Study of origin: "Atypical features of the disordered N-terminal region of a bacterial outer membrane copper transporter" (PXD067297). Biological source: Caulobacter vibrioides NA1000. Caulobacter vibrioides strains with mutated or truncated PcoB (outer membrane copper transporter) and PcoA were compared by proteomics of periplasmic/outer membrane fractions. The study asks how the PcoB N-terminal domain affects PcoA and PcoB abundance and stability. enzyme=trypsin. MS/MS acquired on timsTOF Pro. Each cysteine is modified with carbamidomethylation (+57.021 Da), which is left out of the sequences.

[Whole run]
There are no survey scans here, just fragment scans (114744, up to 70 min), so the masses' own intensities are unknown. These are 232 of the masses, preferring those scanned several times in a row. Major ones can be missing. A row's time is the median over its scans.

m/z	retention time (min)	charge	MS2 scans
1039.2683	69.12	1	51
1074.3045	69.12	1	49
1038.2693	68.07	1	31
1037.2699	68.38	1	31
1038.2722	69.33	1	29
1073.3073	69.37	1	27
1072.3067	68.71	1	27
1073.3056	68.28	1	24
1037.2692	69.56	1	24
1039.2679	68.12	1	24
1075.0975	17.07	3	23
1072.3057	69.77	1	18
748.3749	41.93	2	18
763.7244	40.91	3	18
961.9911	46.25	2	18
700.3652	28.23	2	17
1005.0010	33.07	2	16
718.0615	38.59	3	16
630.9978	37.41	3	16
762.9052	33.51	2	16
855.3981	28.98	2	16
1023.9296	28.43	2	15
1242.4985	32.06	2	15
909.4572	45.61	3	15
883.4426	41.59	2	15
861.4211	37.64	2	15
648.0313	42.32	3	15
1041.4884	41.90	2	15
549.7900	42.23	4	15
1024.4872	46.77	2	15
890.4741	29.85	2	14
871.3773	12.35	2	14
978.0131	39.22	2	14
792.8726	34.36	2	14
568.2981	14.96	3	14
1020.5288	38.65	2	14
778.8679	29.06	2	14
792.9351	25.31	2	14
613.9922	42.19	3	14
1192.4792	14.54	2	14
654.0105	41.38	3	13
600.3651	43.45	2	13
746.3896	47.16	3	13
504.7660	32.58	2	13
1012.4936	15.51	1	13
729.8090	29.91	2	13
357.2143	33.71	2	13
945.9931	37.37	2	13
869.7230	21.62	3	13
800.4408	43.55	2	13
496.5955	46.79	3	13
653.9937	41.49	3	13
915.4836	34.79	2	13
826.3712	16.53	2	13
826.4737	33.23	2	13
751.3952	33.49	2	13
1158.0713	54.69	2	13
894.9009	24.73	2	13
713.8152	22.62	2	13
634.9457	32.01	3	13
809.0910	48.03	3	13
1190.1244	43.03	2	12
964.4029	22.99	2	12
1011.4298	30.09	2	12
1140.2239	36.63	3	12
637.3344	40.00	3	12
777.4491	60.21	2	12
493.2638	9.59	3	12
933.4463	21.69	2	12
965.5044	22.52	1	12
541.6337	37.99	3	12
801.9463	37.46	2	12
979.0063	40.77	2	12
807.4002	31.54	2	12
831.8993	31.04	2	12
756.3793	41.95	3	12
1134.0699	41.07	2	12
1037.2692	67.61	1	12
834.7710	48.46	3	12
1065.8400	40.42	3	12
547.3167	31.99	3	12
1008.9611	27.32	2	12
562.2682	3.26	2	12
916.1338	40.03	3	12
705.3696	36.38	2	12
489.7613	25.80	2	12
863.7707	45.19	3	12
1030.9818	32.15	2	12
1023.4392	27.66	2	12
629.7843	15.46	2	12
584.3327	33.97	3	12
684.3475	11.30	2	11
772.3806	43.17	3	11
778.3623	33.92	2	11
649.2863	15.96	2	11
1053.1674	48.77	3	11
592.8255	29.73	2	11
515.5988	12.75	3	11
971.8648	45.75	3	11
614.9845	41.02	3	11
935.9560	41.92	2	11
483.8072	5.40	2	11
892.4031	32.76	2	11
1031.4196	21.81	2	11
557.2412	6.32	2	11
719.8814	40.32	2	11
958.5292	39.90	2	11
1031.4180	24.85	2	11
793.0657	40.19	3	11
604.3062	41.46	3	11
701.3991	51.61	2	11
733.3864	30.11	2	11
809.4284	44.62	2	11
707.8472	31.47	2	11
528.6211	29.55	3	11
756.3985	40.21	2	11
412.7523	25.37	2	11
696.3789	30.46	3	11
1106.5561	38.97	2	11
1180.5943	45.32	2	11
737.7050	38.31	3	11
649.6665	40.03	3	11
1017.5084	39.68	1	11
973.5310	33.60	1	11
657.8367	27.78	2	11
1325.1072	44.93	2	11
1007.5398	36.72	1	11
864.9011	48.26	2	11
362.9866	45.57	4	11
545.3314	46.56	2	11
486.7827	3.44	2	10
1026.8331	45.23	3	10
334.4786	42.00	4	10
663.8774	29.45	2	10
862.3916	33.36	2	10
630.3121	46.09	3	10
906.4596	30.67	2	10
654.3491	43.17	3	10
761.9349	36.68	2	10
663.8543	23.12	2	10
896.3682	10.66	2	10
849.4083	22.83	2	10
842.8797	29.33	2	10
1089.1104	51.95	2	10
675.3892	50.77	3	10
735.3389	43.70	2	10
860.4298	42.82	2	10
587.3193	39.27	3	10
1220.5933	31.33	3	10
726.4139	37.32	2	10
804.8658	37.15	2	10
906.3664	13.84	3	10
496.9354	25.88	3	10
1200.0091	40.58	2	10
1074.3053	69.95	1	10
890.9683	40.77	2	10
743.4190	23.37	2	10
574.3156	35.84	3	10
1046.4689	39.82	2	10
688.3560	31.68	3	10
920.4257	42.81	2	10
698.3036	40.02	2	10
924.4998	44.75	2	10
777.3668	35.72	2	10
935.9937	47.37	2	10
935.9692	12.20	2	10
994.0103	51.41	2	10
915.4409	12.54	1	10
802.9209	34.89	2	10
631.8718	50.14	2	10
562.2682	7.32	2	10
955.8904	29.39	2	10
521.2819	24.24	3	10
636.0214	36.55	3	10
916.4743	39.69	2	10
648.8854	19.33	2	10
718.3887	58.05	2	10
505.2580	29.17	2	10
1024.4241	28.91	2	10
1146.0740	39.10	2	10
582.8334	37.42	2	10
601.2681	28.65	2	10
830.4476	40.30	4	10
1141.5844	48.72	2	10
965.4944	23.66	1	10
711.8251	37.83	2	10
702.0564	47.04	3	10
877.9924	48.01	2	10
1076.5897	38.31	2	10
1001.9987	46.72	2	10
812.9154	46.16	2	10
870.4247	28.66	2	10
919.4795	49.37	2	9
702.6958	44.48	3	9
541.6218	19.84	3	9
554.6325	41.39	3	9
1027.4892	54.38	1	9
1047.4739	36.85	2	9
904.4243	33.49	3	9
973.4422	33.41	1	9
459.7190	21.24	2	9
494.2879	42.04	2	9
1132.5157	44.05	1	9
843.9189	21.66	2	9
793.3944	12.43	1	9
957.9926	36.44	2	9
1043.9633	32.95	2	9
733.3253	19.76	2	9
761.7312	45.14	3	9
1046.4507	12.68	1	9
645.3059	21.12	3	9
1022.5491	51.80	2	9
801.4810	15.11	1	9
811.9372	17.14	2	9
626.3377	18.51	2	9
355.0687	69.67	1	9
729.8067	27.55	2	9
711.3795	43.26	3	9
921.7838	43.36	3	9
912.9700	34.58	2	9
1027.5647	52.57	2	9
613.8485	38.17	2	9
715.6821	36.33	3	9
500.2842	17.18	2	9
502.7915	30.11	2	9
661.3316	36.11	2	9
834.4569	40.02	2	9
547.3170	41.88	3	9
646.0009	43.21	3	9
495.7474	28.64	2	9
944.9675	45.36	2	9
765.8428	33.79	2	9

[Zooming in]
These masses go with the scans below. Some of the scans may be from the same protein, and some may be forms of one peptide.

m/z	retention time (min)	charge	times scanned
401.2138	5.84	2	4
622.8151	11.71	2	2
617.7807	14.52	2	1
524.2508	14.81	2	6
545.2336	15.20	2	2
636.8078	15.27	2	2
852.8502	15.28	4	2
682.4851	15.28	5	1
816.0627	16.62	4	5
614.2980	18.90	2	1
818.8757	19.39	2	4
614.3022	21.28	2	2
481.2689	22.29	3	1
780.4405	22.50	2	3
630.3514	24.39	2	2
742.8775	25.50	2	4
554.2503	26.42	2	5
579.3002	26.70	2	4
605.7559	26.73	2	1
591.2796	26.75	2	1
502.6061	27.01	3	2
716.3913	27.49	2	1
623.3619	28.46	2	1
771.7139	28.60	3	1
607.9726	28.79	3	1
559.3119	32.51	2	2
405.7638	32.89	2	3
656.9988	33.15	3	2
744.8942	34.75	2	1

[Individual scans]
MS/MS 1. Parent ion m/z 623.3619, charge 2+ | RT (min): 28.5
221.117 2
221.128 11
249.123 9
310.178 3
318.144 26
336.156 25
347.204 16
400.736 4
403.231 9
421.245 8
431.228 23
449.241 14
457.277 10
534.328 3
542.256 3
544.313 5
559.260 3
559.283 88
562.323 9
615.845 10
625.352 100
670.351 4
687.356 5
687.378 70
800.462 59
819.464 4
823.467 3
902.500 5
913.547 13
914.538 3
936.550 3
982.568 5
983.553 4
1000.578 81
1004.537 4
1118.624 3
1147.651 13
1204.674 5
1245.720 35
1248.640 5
Possible sequences:
1. KLANPDLALYK (90%)
Fragment assignments:
310.178: y2
403.231: b8-H2O^2+
819.464: y7
823.467: b8
936.550: b9
1004.537: y9
1245.720: prec

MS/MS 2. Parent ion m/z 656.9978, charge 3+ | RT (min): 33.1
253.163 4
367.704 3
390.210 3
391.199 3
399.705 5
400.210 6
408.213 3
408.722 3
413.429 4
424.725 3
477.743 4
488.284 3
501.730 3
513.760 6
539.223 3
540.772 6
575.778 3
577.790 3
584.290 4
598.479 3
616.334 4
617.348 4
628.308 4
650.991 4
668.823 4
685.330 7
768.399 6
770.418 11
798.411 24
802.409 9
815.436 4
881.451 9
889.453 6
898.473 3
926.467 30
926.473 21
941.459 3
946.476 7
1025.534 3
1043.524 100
Possible sequences:
1. ASTRPDGLQPGSWQAELR (99%)
Fragment assignments:
391.199: b8-NH3^2+
399.705: b8^2+
488.284: y4
513.760: y9-NH3^2+
540.772: b11^2+
575.778: b12-NH3^2+
577.790: y10-NH3^2+
584.290: b12^2+
616.334: y5
628.308: b6
650.991: prec-H2O^3+
668.823: b13-NH3^2+
685.330: b7
770.418: a8
798.411: b8
802.409: y6
889.453: y7
898.473: a9
926.467: b9
946.476: y8
1025.534: y9-H2O
1043.524: y9

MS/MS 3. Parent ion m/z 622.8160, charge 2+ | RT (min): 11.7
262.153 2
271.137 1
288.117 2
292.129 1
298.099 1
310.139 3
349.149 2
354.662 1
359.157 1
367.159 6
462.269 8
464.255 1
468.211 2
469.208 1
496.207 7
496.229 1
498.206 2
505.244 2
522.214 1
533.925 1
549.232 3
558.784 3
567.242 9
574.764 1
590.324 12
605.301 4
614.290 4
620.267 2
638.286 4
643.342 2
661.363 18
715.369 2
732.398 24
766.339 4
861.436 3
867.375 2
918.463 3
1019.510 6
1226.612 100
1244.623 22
Possible sequences:
1. QPTGEAAQTVSR (99%)
Fragment assignments:
262.153: y2
271.137: int AAQ
288.117: int TGE
310.139: b3-NH3
359.157: int TGEA
367.159: b4-NH3
462.269: y4
496.207: b5-NH3
558.784: y11^2+
567.242: b6-NH3
590.324: y5
638.286: b7-NH3
643.342: y6-H2O
661.363: y6
715.369: y7-NH3
732.398: y7
766.339: b8-NH3
861.436: y8
867.375: b9-NH3
918.463: y9
1019.510: y10
1244.623: prec

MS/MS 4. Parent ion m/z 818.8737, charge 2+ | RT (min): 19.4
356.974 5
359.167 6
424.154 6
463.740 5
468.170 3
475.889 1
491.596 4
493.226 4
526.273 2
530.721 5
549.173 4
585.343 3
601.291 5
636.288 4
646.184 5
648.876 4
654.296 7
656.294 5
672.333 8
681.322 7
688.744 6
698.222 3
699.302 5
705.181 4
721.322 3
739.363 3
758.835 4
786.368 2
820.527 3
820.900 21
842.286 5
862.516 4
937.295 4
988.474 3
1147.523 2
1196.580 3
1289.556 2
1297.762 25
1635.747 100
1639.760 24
Possible sequences: not identified

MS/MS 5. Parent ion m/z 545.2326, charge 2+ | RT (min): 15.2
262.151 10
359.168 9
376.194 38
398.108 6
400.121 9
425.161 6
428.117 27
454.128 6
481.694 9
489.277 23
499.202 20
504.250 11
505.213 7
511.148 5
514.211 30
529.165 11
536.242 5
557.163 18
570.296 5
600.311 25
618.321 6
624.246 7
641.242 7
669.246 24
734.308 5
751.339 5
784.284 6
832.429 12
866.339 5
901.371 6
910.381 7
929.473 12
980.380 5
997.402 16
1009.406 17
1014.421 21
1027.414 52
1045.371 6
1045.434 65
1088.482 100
Possible sequences:
1. STMQELNSR plus an aluminium ion in place of three protons (+23.958 Da), site not determined (40%)
Fragment assignments:
262.151: y2
359.168: y3-NH3
376.194: y3
489.277: y4
901.371: y7

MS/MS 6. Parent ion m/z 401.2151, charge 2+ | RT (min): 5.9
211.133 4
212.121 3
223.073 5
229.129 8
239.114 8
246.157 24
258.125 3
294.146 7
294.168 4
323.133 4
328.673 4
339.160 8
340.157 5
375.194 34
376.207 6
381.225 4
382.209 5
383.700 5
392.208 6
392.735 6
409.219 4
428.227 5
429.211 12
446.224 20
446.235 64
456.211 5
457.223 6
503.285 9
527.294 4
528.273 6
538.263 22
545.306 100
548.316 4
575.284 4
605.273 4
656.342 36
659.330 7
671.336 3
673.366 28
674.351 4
Possible sequences:
1. QQVAEAR (95%)
Fragment assignments:
229.129: a2
239.114: b2-H2O
246.157: y2
328.673: y6-NH3^2+
375.194: y3
392.208: prec-H2O^2+
409.219: b4-H2O
428.227: y4-H2O
429.211: y4-NH3
446.235: y4
527.294: y5-H2O
528.273: y5-NH3
538.263: b5-H2O
545.306: y5
656.342: y6-NH3
673.366: y6

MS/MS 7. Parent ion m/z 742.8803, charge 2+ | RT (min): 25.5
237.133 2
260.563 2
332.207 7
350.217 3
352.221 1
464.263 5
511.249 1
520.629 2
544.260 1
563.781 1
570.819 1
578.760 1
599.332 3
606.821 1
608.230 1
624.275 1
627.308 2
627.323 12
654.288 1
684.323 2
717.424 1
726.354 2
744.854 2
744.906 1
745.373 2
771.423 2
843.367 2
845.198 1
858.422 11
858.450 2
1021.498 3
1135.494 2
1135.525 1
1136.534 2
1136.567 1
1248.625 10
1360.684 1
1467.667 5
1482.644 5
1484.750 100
Possible sequences:
1. HVLNYPSIEQER (90%)
Fragment assignments:
237.133: b2
332.207: b3-H2O
350.217: b3
464.263: b4
511.249: y8^2+
599.332: a5
627.323: b5
858.422: y7
1021.498: y8
1135.525: y9
1136.534: y9 isotope
1248.625: y10
1484.750: prec

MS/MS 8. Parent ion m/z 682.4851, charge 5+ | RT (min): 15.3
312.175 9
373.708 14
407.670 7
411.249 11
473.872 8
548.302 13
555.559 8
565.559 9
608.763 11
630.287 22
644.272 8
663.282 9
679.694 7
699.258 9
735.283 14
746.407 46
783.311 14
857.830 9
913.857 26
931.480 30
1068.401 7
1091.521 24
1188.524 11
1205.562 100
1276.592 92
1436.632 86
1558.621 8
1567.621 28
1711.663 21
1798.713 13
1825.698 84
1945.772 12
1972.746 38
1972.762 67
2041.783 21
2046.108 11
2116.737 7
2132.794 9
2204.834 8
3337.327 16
Possible sequences:
1. AGAAHDGTCSDCGHAVSGNFCANCGQPTHVHR (90%)
Fragment assignments:
312.175: y2
373.708: y6^2+
411.249: y3
548.302: y4
630.287: y11-NH3^2+
663.282: b8-H2O
699.258: b14^2+
735.283: b22^3+
746.407: y6
931.480: y8
1091.521: y9
1188.524: y10-NH3
1205.562: y10
1276.592: y11
1436.632: y12
1567.621: b16
1711.663: b18
1825.698: b19
1972.762: b20
2132.794: b21
3337.327: y31

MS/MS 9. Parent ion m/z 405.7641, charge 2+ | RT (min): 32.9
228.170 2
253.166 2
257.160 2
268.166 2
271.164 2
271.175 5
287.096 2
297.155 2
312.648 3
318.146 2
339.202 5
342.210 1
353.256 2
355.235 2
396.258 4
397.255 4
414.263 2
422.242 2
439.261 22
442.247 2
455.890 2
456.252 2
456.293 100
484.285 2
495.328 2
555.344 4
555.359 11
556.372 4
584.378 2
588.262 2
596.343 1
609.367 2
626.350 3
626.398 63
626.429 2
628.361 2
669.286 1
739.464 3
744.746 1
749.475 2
Possible sequences:
1. ALAVPALR (90%)
Fragment assignments:
228.170: a3
268.166: int AVP
271.175: y2-NH3
339.202: int AVPA
342.210: y3-NH3
355.235: b4
397.255: prec-NH3^2+
439.261: y4-NH3
456.293: y4
555.359: y5
609.367: y6-NH3
626.398: y6

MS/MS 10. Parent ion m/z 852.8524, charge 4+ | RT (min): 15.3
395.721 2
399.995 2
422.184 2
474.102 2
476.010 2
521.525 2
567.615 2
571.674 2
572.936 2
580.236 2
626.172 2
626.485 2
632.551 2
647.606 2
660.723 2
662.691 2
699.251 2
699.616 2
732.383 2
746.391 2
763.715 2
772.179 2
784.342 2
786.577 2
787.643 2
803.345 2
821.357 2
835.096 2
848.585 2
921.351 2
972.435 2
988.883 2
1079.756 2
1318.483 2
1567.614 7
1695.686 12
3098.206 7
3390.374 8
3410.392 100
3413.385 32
Same neutral mass as scan 8, at another charge and at about the same time. Shared peaks include that scan's b14^2+, b16 and y6.
Possible sequences:
1. AGAAHDGTCSDCGHAVSGNFCANCGQPTHVHR (60%)
Fragment assignments:
699.251: b14^2+
746.391: y6
835.096: y31^4+
848.585: prec-NH3^4+
1567.614: b16

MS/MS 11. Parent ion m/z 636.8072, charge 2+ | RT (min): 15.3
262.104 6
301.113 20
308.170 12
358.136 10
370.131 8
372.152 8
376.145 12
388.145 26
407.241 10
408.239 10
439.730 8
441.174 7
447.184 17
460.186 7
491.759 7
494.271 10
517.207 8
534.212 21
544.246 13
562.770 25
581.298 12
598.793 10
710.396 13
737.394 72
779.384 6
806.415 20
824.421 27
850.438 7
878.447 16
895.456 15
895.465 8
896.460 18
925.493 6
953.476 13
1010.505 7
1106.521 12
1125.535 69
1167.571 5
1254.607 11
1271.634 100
Possible sequences: no peptide assigned
Several fragments fit a peptide of similar m/z: LGHVSSGVSAGGDAG (2+, m/z 635.80): y3 262.104, b3 308.170, y5 376.145, b4 407.241, y6 447.184, b5 494.271, y7 534.212, b8 737.394, b9 824.421, b10 895.465

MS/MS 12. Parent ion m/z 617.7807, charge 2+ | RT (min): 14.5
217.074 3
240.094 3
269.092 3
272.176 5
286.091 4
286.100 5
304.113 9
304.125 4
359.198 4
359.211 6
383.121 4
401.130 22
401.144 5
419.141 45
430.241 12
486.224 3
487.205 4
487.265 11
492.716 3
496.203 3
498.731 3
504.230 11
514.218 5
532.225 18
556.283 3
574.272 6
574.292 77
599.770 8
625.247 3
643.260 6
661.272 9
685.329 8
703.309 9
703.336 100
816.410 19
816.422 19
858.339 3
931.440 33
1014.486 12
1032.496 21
Possible sequences:
1. DSTDIESGASPR (99%)
Fragment assignments:
272.176: y2
286.100: b3-H2O
304.113: b3
359.198: y3
401.130: b4-H2O
419.141: b4
430.241: y4
487.265: y5
504.230: a5
514.218: b5-H2O
532.225: b5
556.283: y6-H2O
574.292: y6
643.260: b6-H2O
661.272: b6
685.329: y7-H2O
703.336: y7
816.422: y8
858.339: b9-H2O
931.440: y9
1014.486: y10-H2O
1032.496: y10

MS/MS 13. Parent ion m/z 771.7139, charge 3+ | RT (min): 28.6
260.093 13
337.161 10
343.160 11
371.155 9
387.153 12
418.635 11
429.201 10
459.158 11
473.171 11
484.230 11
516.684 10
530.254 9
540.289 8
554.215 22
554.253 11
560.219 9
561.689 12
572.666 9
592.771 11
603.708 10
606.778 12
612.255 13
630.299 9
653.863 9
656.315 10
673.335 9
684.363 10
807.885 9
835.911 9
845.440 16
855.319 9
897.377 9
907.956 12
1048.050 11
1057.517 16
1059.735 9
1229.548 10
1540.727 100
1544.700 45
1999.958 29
Possible sequences:
1. AELDAAEAASKGDPAAQAGLTEAR (60%)
Fragment assignments:
429.201: b4
606.778: b13-NH3^2+
845.440: y8
1057.517: b11
1229.548: b13
1999.958: y21

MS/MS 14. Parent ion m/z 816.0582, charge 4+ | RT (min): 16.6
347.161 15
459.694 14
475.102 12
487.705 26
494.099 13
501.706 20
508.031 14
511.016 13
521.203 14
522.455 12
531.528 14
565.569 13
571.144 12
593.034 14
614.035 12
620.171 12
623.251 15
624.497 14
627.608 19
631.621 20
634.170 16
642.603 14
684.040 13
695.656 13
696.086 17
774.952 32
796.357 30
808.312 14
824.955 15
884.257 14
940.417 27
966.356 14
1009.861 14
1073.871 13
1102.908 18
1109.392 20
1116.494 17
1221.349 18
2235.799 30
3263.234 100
Possible sequences:
1. GGSGGSHGGGSGFGGESGGSYGGGEEASGSGGGYGGGSGK, carrying a calcium ion in place of two protons (+37.947 Da) at an undetermined site (40%)
Fragment assignments:
501.706: b13^2+
521.203: b14-H2O^2+
796.357: y10
940.417: y12

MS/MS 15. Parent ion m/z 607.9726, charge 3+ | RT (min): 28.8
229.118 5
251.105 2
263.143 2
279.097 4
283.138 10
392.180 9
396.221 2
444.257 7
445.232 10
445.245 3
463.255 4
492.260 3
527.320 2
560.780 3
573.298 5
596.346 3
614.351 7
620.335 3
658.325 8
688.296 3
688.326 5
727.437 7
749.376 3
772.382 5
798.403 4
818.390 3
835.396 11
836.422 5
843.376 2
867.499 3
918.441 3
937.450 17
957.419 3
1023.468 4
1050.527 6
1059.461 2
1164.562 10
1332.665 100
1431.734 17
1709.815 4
Possible sequences: unassigned
Several fragments fit a peptide of similar m/z: TVKGEVIASTFDEPATR (3+, m/z 607.65): y4 444.257, y5 573.298, b6 614.351, y6 688.326, b7 727.437, y7 835.396, y9 1023.468

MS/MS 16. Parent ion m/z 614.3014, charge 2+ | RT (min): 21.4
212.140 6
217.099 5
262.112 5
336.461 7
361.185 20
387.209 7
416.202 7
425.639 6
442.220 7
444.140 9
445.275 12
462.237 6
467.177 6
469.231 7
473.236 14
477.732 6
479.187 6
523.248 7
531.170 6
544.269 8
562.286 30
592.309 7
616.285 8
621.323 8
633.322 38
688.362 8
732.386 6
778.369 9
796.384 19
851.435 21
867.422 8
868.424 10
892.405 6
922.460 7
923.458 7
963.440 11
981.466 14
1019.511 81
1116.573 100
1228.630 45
Possible sequences:
1. (pyro)-QPTGEAAQTVSR (85%)
Fragment assignments:
732.386: y7
1019.511: y10
1116.573: y11

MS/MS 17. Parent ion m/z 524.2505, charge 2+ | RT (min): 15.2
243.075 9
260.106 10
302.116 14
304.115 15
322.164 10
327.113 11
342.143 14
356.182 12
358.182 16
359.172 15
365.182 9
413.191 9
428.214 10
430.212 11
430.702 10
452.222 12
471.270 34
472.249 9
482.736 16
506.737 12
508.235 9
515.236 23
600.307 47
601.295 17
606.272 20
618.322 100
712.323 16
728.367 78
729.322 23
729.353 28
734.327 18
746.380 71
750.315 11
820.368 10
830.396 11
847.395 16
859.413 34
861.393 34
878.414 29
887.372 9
Possible sequences: none found

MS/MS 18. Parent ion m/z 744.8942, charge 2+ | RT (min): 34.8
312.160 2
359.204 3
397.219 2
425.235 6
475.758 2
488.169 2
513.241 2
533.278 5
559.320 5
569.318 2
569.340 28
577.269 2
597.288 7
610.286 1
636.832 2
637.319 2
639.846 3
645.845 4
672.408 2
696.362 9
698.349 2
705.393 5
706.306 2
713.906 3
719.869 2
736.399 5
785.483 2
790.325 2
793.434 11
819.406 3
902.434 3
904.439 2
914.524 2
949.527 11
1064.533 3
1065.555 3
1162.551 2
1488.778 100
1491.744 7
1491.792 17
Possible sequences:
1. (pyro)-QVTIDGVSHPLSPR (99%)
Fragment assignments:
312.160: b3
359.204: y3
397.219: y7^2+
425.235: b4
569.340: y5
597.288: b6
639.846: y12^2+
696.362: b7
793.434: y7
902.434: b9-H2O
949.527: y9
1064.533: y10
1488.778: prec

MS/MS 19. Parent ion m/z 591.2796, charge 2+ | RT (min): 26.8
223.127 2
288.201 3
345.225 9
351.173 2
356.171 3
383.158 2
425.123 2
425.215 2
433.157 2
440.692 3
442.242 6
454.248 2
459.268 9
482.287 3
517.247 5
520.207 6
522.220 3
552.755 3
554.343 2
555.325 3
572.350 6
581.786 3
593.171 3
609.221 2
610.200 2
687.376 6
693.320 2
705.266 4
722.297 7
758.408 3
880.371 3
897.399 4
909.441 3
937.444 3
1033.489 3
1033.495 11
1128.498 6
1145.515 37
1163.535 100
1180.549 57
Possible sequences:
1. QGVDADINGLR plus an aluminium ion in place of three protons (+23.958 Da), site not determined (90%)
Fragment assignments:
288.201: y2
345.225: y3
440.692: y8-NH3^2+
442.242: y4-NH3
459.268: y4
555.325: y5-NH3
572.350: y5
593.171: b6-NH3
610.200: b6
687.376: y6
705.266: b7-H2O
758.408: y7
880.371: y8-NH3
897.399: y8

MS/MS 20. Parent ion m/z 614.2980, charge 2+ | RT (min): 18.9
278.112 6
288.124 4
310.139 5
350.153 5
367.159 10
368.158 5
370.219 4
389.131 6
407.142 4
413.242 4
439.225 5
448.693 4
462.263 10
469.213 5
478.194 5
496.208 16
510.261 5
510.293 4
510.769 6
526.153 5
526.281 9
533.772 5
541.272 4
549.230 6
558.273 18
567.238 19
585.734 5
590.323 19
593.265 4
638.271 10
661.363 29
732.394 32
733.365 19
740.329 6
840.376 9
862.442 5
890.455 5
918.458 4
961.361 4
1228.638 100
Against scan 3, the neutral mass is about 17.04 Da lighter. Recurring here: scan 3's y4, y5, y6, y7 and y9.
Possible sequences:
1. (pyro)-QPTGEAAQTVSR (99%)
Fragment assignments:
310.139: b3
367.159: b4
462.263: y4
478.194: b5-H2O
496.208: b5
510.261: y10^2+
549.230: b6-H2O
567.238: b6
590.323: y5
638.271: b7
661.363: y6
732.394: y7
918.458: y9

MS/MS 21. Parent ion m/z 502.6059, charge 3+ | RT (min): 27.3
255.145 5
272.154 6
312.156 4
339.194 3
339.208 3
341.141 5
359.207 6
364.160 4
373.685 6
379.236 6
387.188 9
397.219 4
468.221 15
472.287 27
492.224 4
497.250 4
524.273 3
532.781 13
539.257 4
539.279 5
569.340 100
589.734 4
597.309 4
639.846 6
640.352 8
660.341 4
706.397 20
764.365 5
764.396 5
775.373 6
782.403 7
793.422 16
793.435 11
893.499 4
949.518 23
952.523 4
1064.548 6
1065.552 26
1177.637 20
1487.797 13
Relative to scan 18, the neutral mass is about 17.02 Da heavier. Recurring here: that scan's y3, y5, y7, y7^2+, y9, y10 and y12^2+.
Possible sequences:
1. QVTIDGVSHPLSPR (99%)
Fragment assignments:
255.145: y2-NH3
312.156: b3-NH3
359.207: y3
387.188: int TIDG
397.219: y7^2+
472.287: y4
524.273: y10-NH3^2+
532.781: y10^2+
539.279: b5-H2O
569.340: y5
639.846: y12^2+
640.352: y12^2+ isotope
706.397: y6
782.403: b8-H2O
793.435: y7
949.518: y9
1064.548: y10
1177.637: y11

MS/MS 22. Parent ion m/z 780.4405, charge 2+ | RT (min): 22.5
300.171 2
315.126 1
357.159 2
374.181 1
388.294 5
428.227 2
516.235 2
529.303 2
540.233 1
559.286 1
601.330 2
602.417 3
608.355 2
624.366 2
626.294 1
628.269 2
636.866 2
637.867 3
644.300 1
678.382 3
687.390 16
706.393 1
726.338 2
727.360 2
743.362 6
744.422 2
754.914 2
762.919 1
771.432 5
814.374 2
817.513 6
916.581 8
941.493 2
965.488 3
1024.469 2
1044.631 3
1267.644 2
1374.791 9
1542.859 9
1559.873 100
Possible sequences:
1. SVTGGNQVSQTILKK (99%)
Fragment assignments:
388.294: y3
516.235: b6
602.417: y5
608.355: y11^2+
626.294: b7-H2O
636.866: y12^2+
644.300: b7
678.382: y13-H2O^2+
687.390: y13^2+
726.338: b8-NH3
743.362: b8
771.432: prec-H2O^2+
817.513: y7
916.581: y8
1044.631: y9
1559.873: prec

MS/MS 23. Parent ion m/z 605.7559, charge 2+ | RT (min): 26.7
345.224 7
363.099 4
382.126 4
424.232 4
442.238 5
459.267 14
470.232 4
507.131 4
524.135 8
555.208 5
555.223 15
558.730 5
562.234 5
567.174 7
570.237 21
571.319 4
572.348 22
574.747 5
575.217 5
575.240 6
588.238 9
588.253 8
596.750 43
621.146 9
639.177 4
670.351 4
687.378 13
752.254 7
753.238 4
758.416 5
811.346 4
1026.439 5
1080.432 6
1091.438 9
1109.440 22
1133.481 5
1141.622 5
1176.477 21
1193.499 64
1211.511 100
Compared with scan 19, this peptide measures about 28.95 Da heavier. The peaks in common include that scan's y3, y4, y5, y6 and y7.
Possible sequences:
1. QGVDADINGLR with an iron(III) ion in place of three protons (+52.911 Da); the site is not settled (90%)
Fragment assignments:
345.224: y3
442.238: y4-NH3
459.267: y4
524.135: b5
572.348: y5
596.750: prec-H2O^2+
621.146: b6-H2O
670.351: y6-NH3
687.378: y6
752.254: b7
758.416: y7

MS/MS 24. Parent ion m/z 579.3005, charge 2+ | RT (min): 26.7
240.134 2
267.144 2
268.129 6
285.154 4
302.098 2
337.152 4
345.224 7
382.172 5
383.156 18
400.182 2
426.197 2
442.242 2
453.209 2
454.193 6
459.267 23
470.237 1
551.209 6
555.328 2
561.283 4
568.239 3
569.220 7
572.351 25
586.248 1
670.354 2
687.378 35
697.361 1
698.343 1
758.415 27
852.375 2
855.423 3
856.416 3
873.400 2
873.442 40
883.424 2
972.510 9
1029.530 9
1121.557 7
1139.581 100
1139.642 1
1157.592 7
Relative to scan 19, this peptide measures about 23.96 Da lighter. Shared peaks include scan 19's y3, y4, y5, y6 and y7. Shifted by that mass: scan 19's b6 to 586.248, y8 to 873.442.
Possible sequences:
1. QGVDADINGLR (99%)
Fragment assignments:
267.144: b3-H2O
268.129: b3-NH3
285.154: b3
302.098: int DAD
345.224: y3
382.172: b4-H2O
383.156: b4-NH3
400.182: b4
442.242: y4-NH3
453.209: b5-H2O
454.193: b5-NH3
459.267: y4
555.328: y5-NH3
568.239: b6-H2O
569.220: b6-NH3
572.351: y5
586.248: b6
670.354: y6-NH3
687.378: y6
758.415: y7
855.423: y8-H2O
856.416: y8-NH3
873.442: y8
972.510: y9
1029.530: y10
1157.592: prec

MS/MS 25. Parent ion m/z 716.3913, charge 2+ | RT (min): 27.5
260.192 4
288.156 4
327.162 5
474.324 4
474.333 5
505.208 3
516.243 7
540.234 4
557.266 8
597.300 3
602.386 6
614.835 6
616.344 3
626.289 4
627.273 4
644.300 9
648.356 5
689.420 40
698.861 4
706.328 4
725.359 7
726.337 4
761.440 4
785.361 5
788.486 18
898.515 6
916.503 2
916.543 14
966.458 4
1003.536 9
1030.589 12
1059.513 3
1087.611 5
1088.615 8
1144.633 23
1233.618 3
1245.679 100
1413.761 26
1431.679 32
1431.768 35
Against scan 22, the neutral mass is about 128.10 Da lighter. The peaks in common include scan 22's b6 and b7. Moved by the same mass: that scan's y3 to 260.192 (y2 here), y5 to 474.324 (y4 here), y7 to 689.420 (y6 here), y8 to 788.486 (y7 here), y9 to 916.543 (y8 here).
Possible sequences:
1. SVTGGNQVSQTILK (99%)
Fragment assignments:
260.192: y2
288.156: b3
327.162: b4-H2O
474.324: y4
516.243: b6
602.386: y5
614.835: y12-NH3^2+
626.289: b7-H2O
627.273: b7-NH3
644.300: b7
689.420: y6
725.359: b8-H2O
726.337: b8-NH3
788.486: y7
916.543: y8
1030.589: y9
1059.513: b11
1087.611: y10
1144.633: y11
1245.679: y12

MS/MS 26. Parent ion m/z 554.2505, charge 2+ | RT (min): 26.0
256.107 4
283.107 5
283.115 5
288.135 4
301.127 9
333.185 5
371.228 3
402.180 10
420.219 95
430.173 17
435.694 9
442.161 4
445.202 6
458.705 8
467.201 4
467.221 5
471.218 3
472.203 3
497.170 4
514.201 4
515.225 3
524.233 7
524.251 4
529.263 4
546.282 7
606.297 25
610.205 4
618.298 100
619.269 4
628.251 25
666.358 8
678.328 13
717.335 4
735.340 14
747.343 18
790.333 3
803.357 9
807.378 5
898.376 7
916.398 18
Possible sequences: no confident match

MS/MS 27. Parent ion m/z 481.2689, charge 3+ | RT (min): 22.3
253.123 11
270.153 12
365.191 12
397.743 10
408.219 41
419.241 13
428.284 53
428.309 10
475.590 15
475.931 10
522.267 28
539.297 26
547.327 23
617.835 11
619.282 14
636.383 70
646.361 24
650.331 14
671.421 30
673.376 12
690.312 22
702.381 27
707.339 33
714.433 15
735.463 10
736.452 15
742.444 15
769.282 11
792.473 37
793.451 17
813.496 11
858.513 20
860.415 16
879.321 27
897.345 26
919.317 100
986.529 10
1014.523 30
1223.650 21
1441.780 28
Possible sequences: no confident match

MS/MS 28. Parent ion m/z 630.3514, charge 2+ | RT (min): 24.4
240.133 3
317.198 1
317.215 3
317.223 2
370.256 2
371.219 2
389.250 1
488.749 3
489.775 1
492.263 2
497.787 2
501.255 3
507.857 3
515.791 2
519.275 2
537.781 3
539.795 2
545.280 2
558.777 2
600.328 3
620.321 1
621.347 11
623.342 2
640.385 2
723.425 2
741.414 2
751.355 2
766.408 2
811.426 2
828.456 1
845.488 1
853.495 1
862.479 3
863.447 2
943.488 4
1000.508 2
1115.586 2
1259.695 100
Possible sequences:
1. QRLEITSDGLK (99%)
Fragment assignments:
317.215: y3
370.256: a3
371.219: b6^2+
519.275: y5
620.321: y6
621.347: prec-H2O^2+
623.342: b5-NH3
640.385: b5
723.425: b6-H2O
741.414: b6
811.426: b7-NH3
828.456: b7
943.488: b8
1000.508: b9
1259.695: prec

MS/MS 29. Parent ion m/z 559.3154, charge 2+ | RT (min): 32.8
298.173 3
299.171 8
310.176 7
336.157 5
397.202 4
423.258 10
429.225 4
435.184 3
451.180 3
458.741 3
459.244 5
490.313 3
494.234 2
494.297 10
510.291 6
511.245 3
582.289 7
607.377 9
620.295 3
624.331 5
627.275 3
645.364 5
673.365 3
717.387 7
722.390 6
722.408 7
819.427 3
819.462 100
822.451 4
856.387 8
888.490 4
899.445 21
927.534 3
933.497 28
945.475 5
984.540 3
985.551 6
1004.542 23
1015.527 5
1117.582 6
Relative to scan 1, the neutral mass is about 128.09 Da lighter. Recurring here: scan 1's y2, y7 and y9.
Possible sequences:
1. LANPDLALYK (99%)
Fragment assignments:
299.171: b3
310.176: y2
423.258: y3
458.741: y8-NH3^2+
494.297: y4
510.291: int PDLAL
511.245: b5
607.377: y5
624.331: b6
722.408: y6
819.462: y7
933.497: y8
1004.542: y9

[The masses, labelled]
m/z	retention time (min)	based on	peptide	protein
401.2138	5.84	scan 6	QQVAEAR	Zinc ribbon domain protein (A0A0H3CA43)
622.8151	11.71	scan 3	QPTGEAAQTVSR	ispDF
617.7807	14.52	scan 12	DSTDIESGASPR	MoxR-like ATPase (A0A0H3C7C5)
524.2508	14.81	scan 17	unlabelled	-
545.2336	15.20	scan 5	STMQELNSR and an aluminium ion in place of three protons (+23.958 Da), position not fixed by the fragments (only a guess)	KRT9 of Homo sapiens (or a close relative), a contaminant, if the peptide is right
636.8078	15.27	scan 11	unlabelled	-
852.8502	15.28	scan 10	AGAAHDGTCSDCGHAVSGNFCANCGQPTHVHR (uncertain)	Zinc ribbon domain protein (A0A0H3CA43), if the peptide is right
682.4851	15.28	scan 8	AGAAHDGTCSDCGHAVSGNFCANCGQPTHVHR	Zinc ribbon domain protein (A0A0H3CA43)
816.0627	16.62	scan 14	GGSGGSHGGGSGFGGESGGSYGGGEEASGSGGGYGGGSGK and a calcium ion in place of two protons (+37.947 Da), position not fixed by the fragments (only a guess)	KRT9 of Homo sapiens (or a close relative), a contaminant, if the peptide is right
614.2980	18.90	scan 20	(pyro)-QPTGEAAQTVSR	ispDF
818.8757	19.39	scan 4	unlabelled	-
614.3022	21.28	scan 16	(pyro)-QPTGEAAQTVSR	ispDF
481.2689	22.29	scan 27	unlabelled	-
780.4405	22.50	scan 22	SVTGGNQVSQTILKK	Zinc ribbon domain protein (A0A0H3CA43)
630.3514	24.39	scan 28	QRLEITSDGLK	Zinc ribbon domain protein (A0A0H3CA43)
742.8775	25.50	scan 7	HVLNYPSIEQER	MoxR-like ATPase (A0A0H3C7C5)
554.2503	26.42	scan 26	unlabelled	-
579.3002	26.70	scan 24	QGVDADINGLR	KRT9 of Homo sapiens (or a close relative), a contaminant
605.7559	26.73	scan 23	QGVDADINGLR and an iron(III) ion in place of three protons (+52.911 Da), position not fixed by the fragments	KRT9 of Homo sapiens (or a close relative), a contaminant
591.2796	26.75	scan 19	QGVDADINGLR and an aluminium ion in place of three protons (+23.958 Da), position not fixed by the fragments	KRT9 of Homo sapiens (or a close relative), a contaminant
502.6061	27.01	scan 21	QVTIDGVSHPLSPR	MoxR-like ATPase (A0A0H3C7C5)
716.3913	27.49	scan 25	SVTGGNQVSQTILK	Zinc ribbon domain protein (A0A0H3CA43)
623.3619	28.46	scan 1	KLANPDLALYK	Zinc ribbon domain protein (A0A0H3CA43)
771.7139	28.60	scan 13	AELDAAEAASKGDPAAQAGLTEAR (uncertain)	Zinc ribbon domain protein (A0A0H3CA43), if the peptide is right
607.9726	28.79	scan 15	unlabelled	-
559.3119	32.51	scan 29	LANPDLALYK	Zinc ribbon domain protein (A0A0H3CA43)
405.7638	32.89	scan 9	ALAVPALR	MoxR-like ATPase (A0A0H3C7C5)
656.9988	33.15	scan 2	ASTRPDGLQPGSWQAELR	Zinc ribbon domain protein (A0A0H3CA43)
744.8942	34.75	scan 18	(pyro)-QVTIDGVSHPLSPR	MoxR-like ATPase (A0A0H3C7C5)

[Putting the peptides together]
- Scans 1, 2, 6, 8, 22, 25, 28 and 29: 8 peptides of Zinc ribbon domain protein (CCNA_02211, A0A0H3CA43). These scans cover residues 27-58, 152-158, 183-193, 207-224 and 234-258 of its 380 residues. Scans 10 and 13 may belong here too.
- Scans 7, 9, 12, 18 and 21: 4 peptides of MoxR-like ATPase (CCNA_00601, A0A0H3C7C5). These scans cover residues 134-147, 177-188, 246-257 and 285-292 of its 323 residues.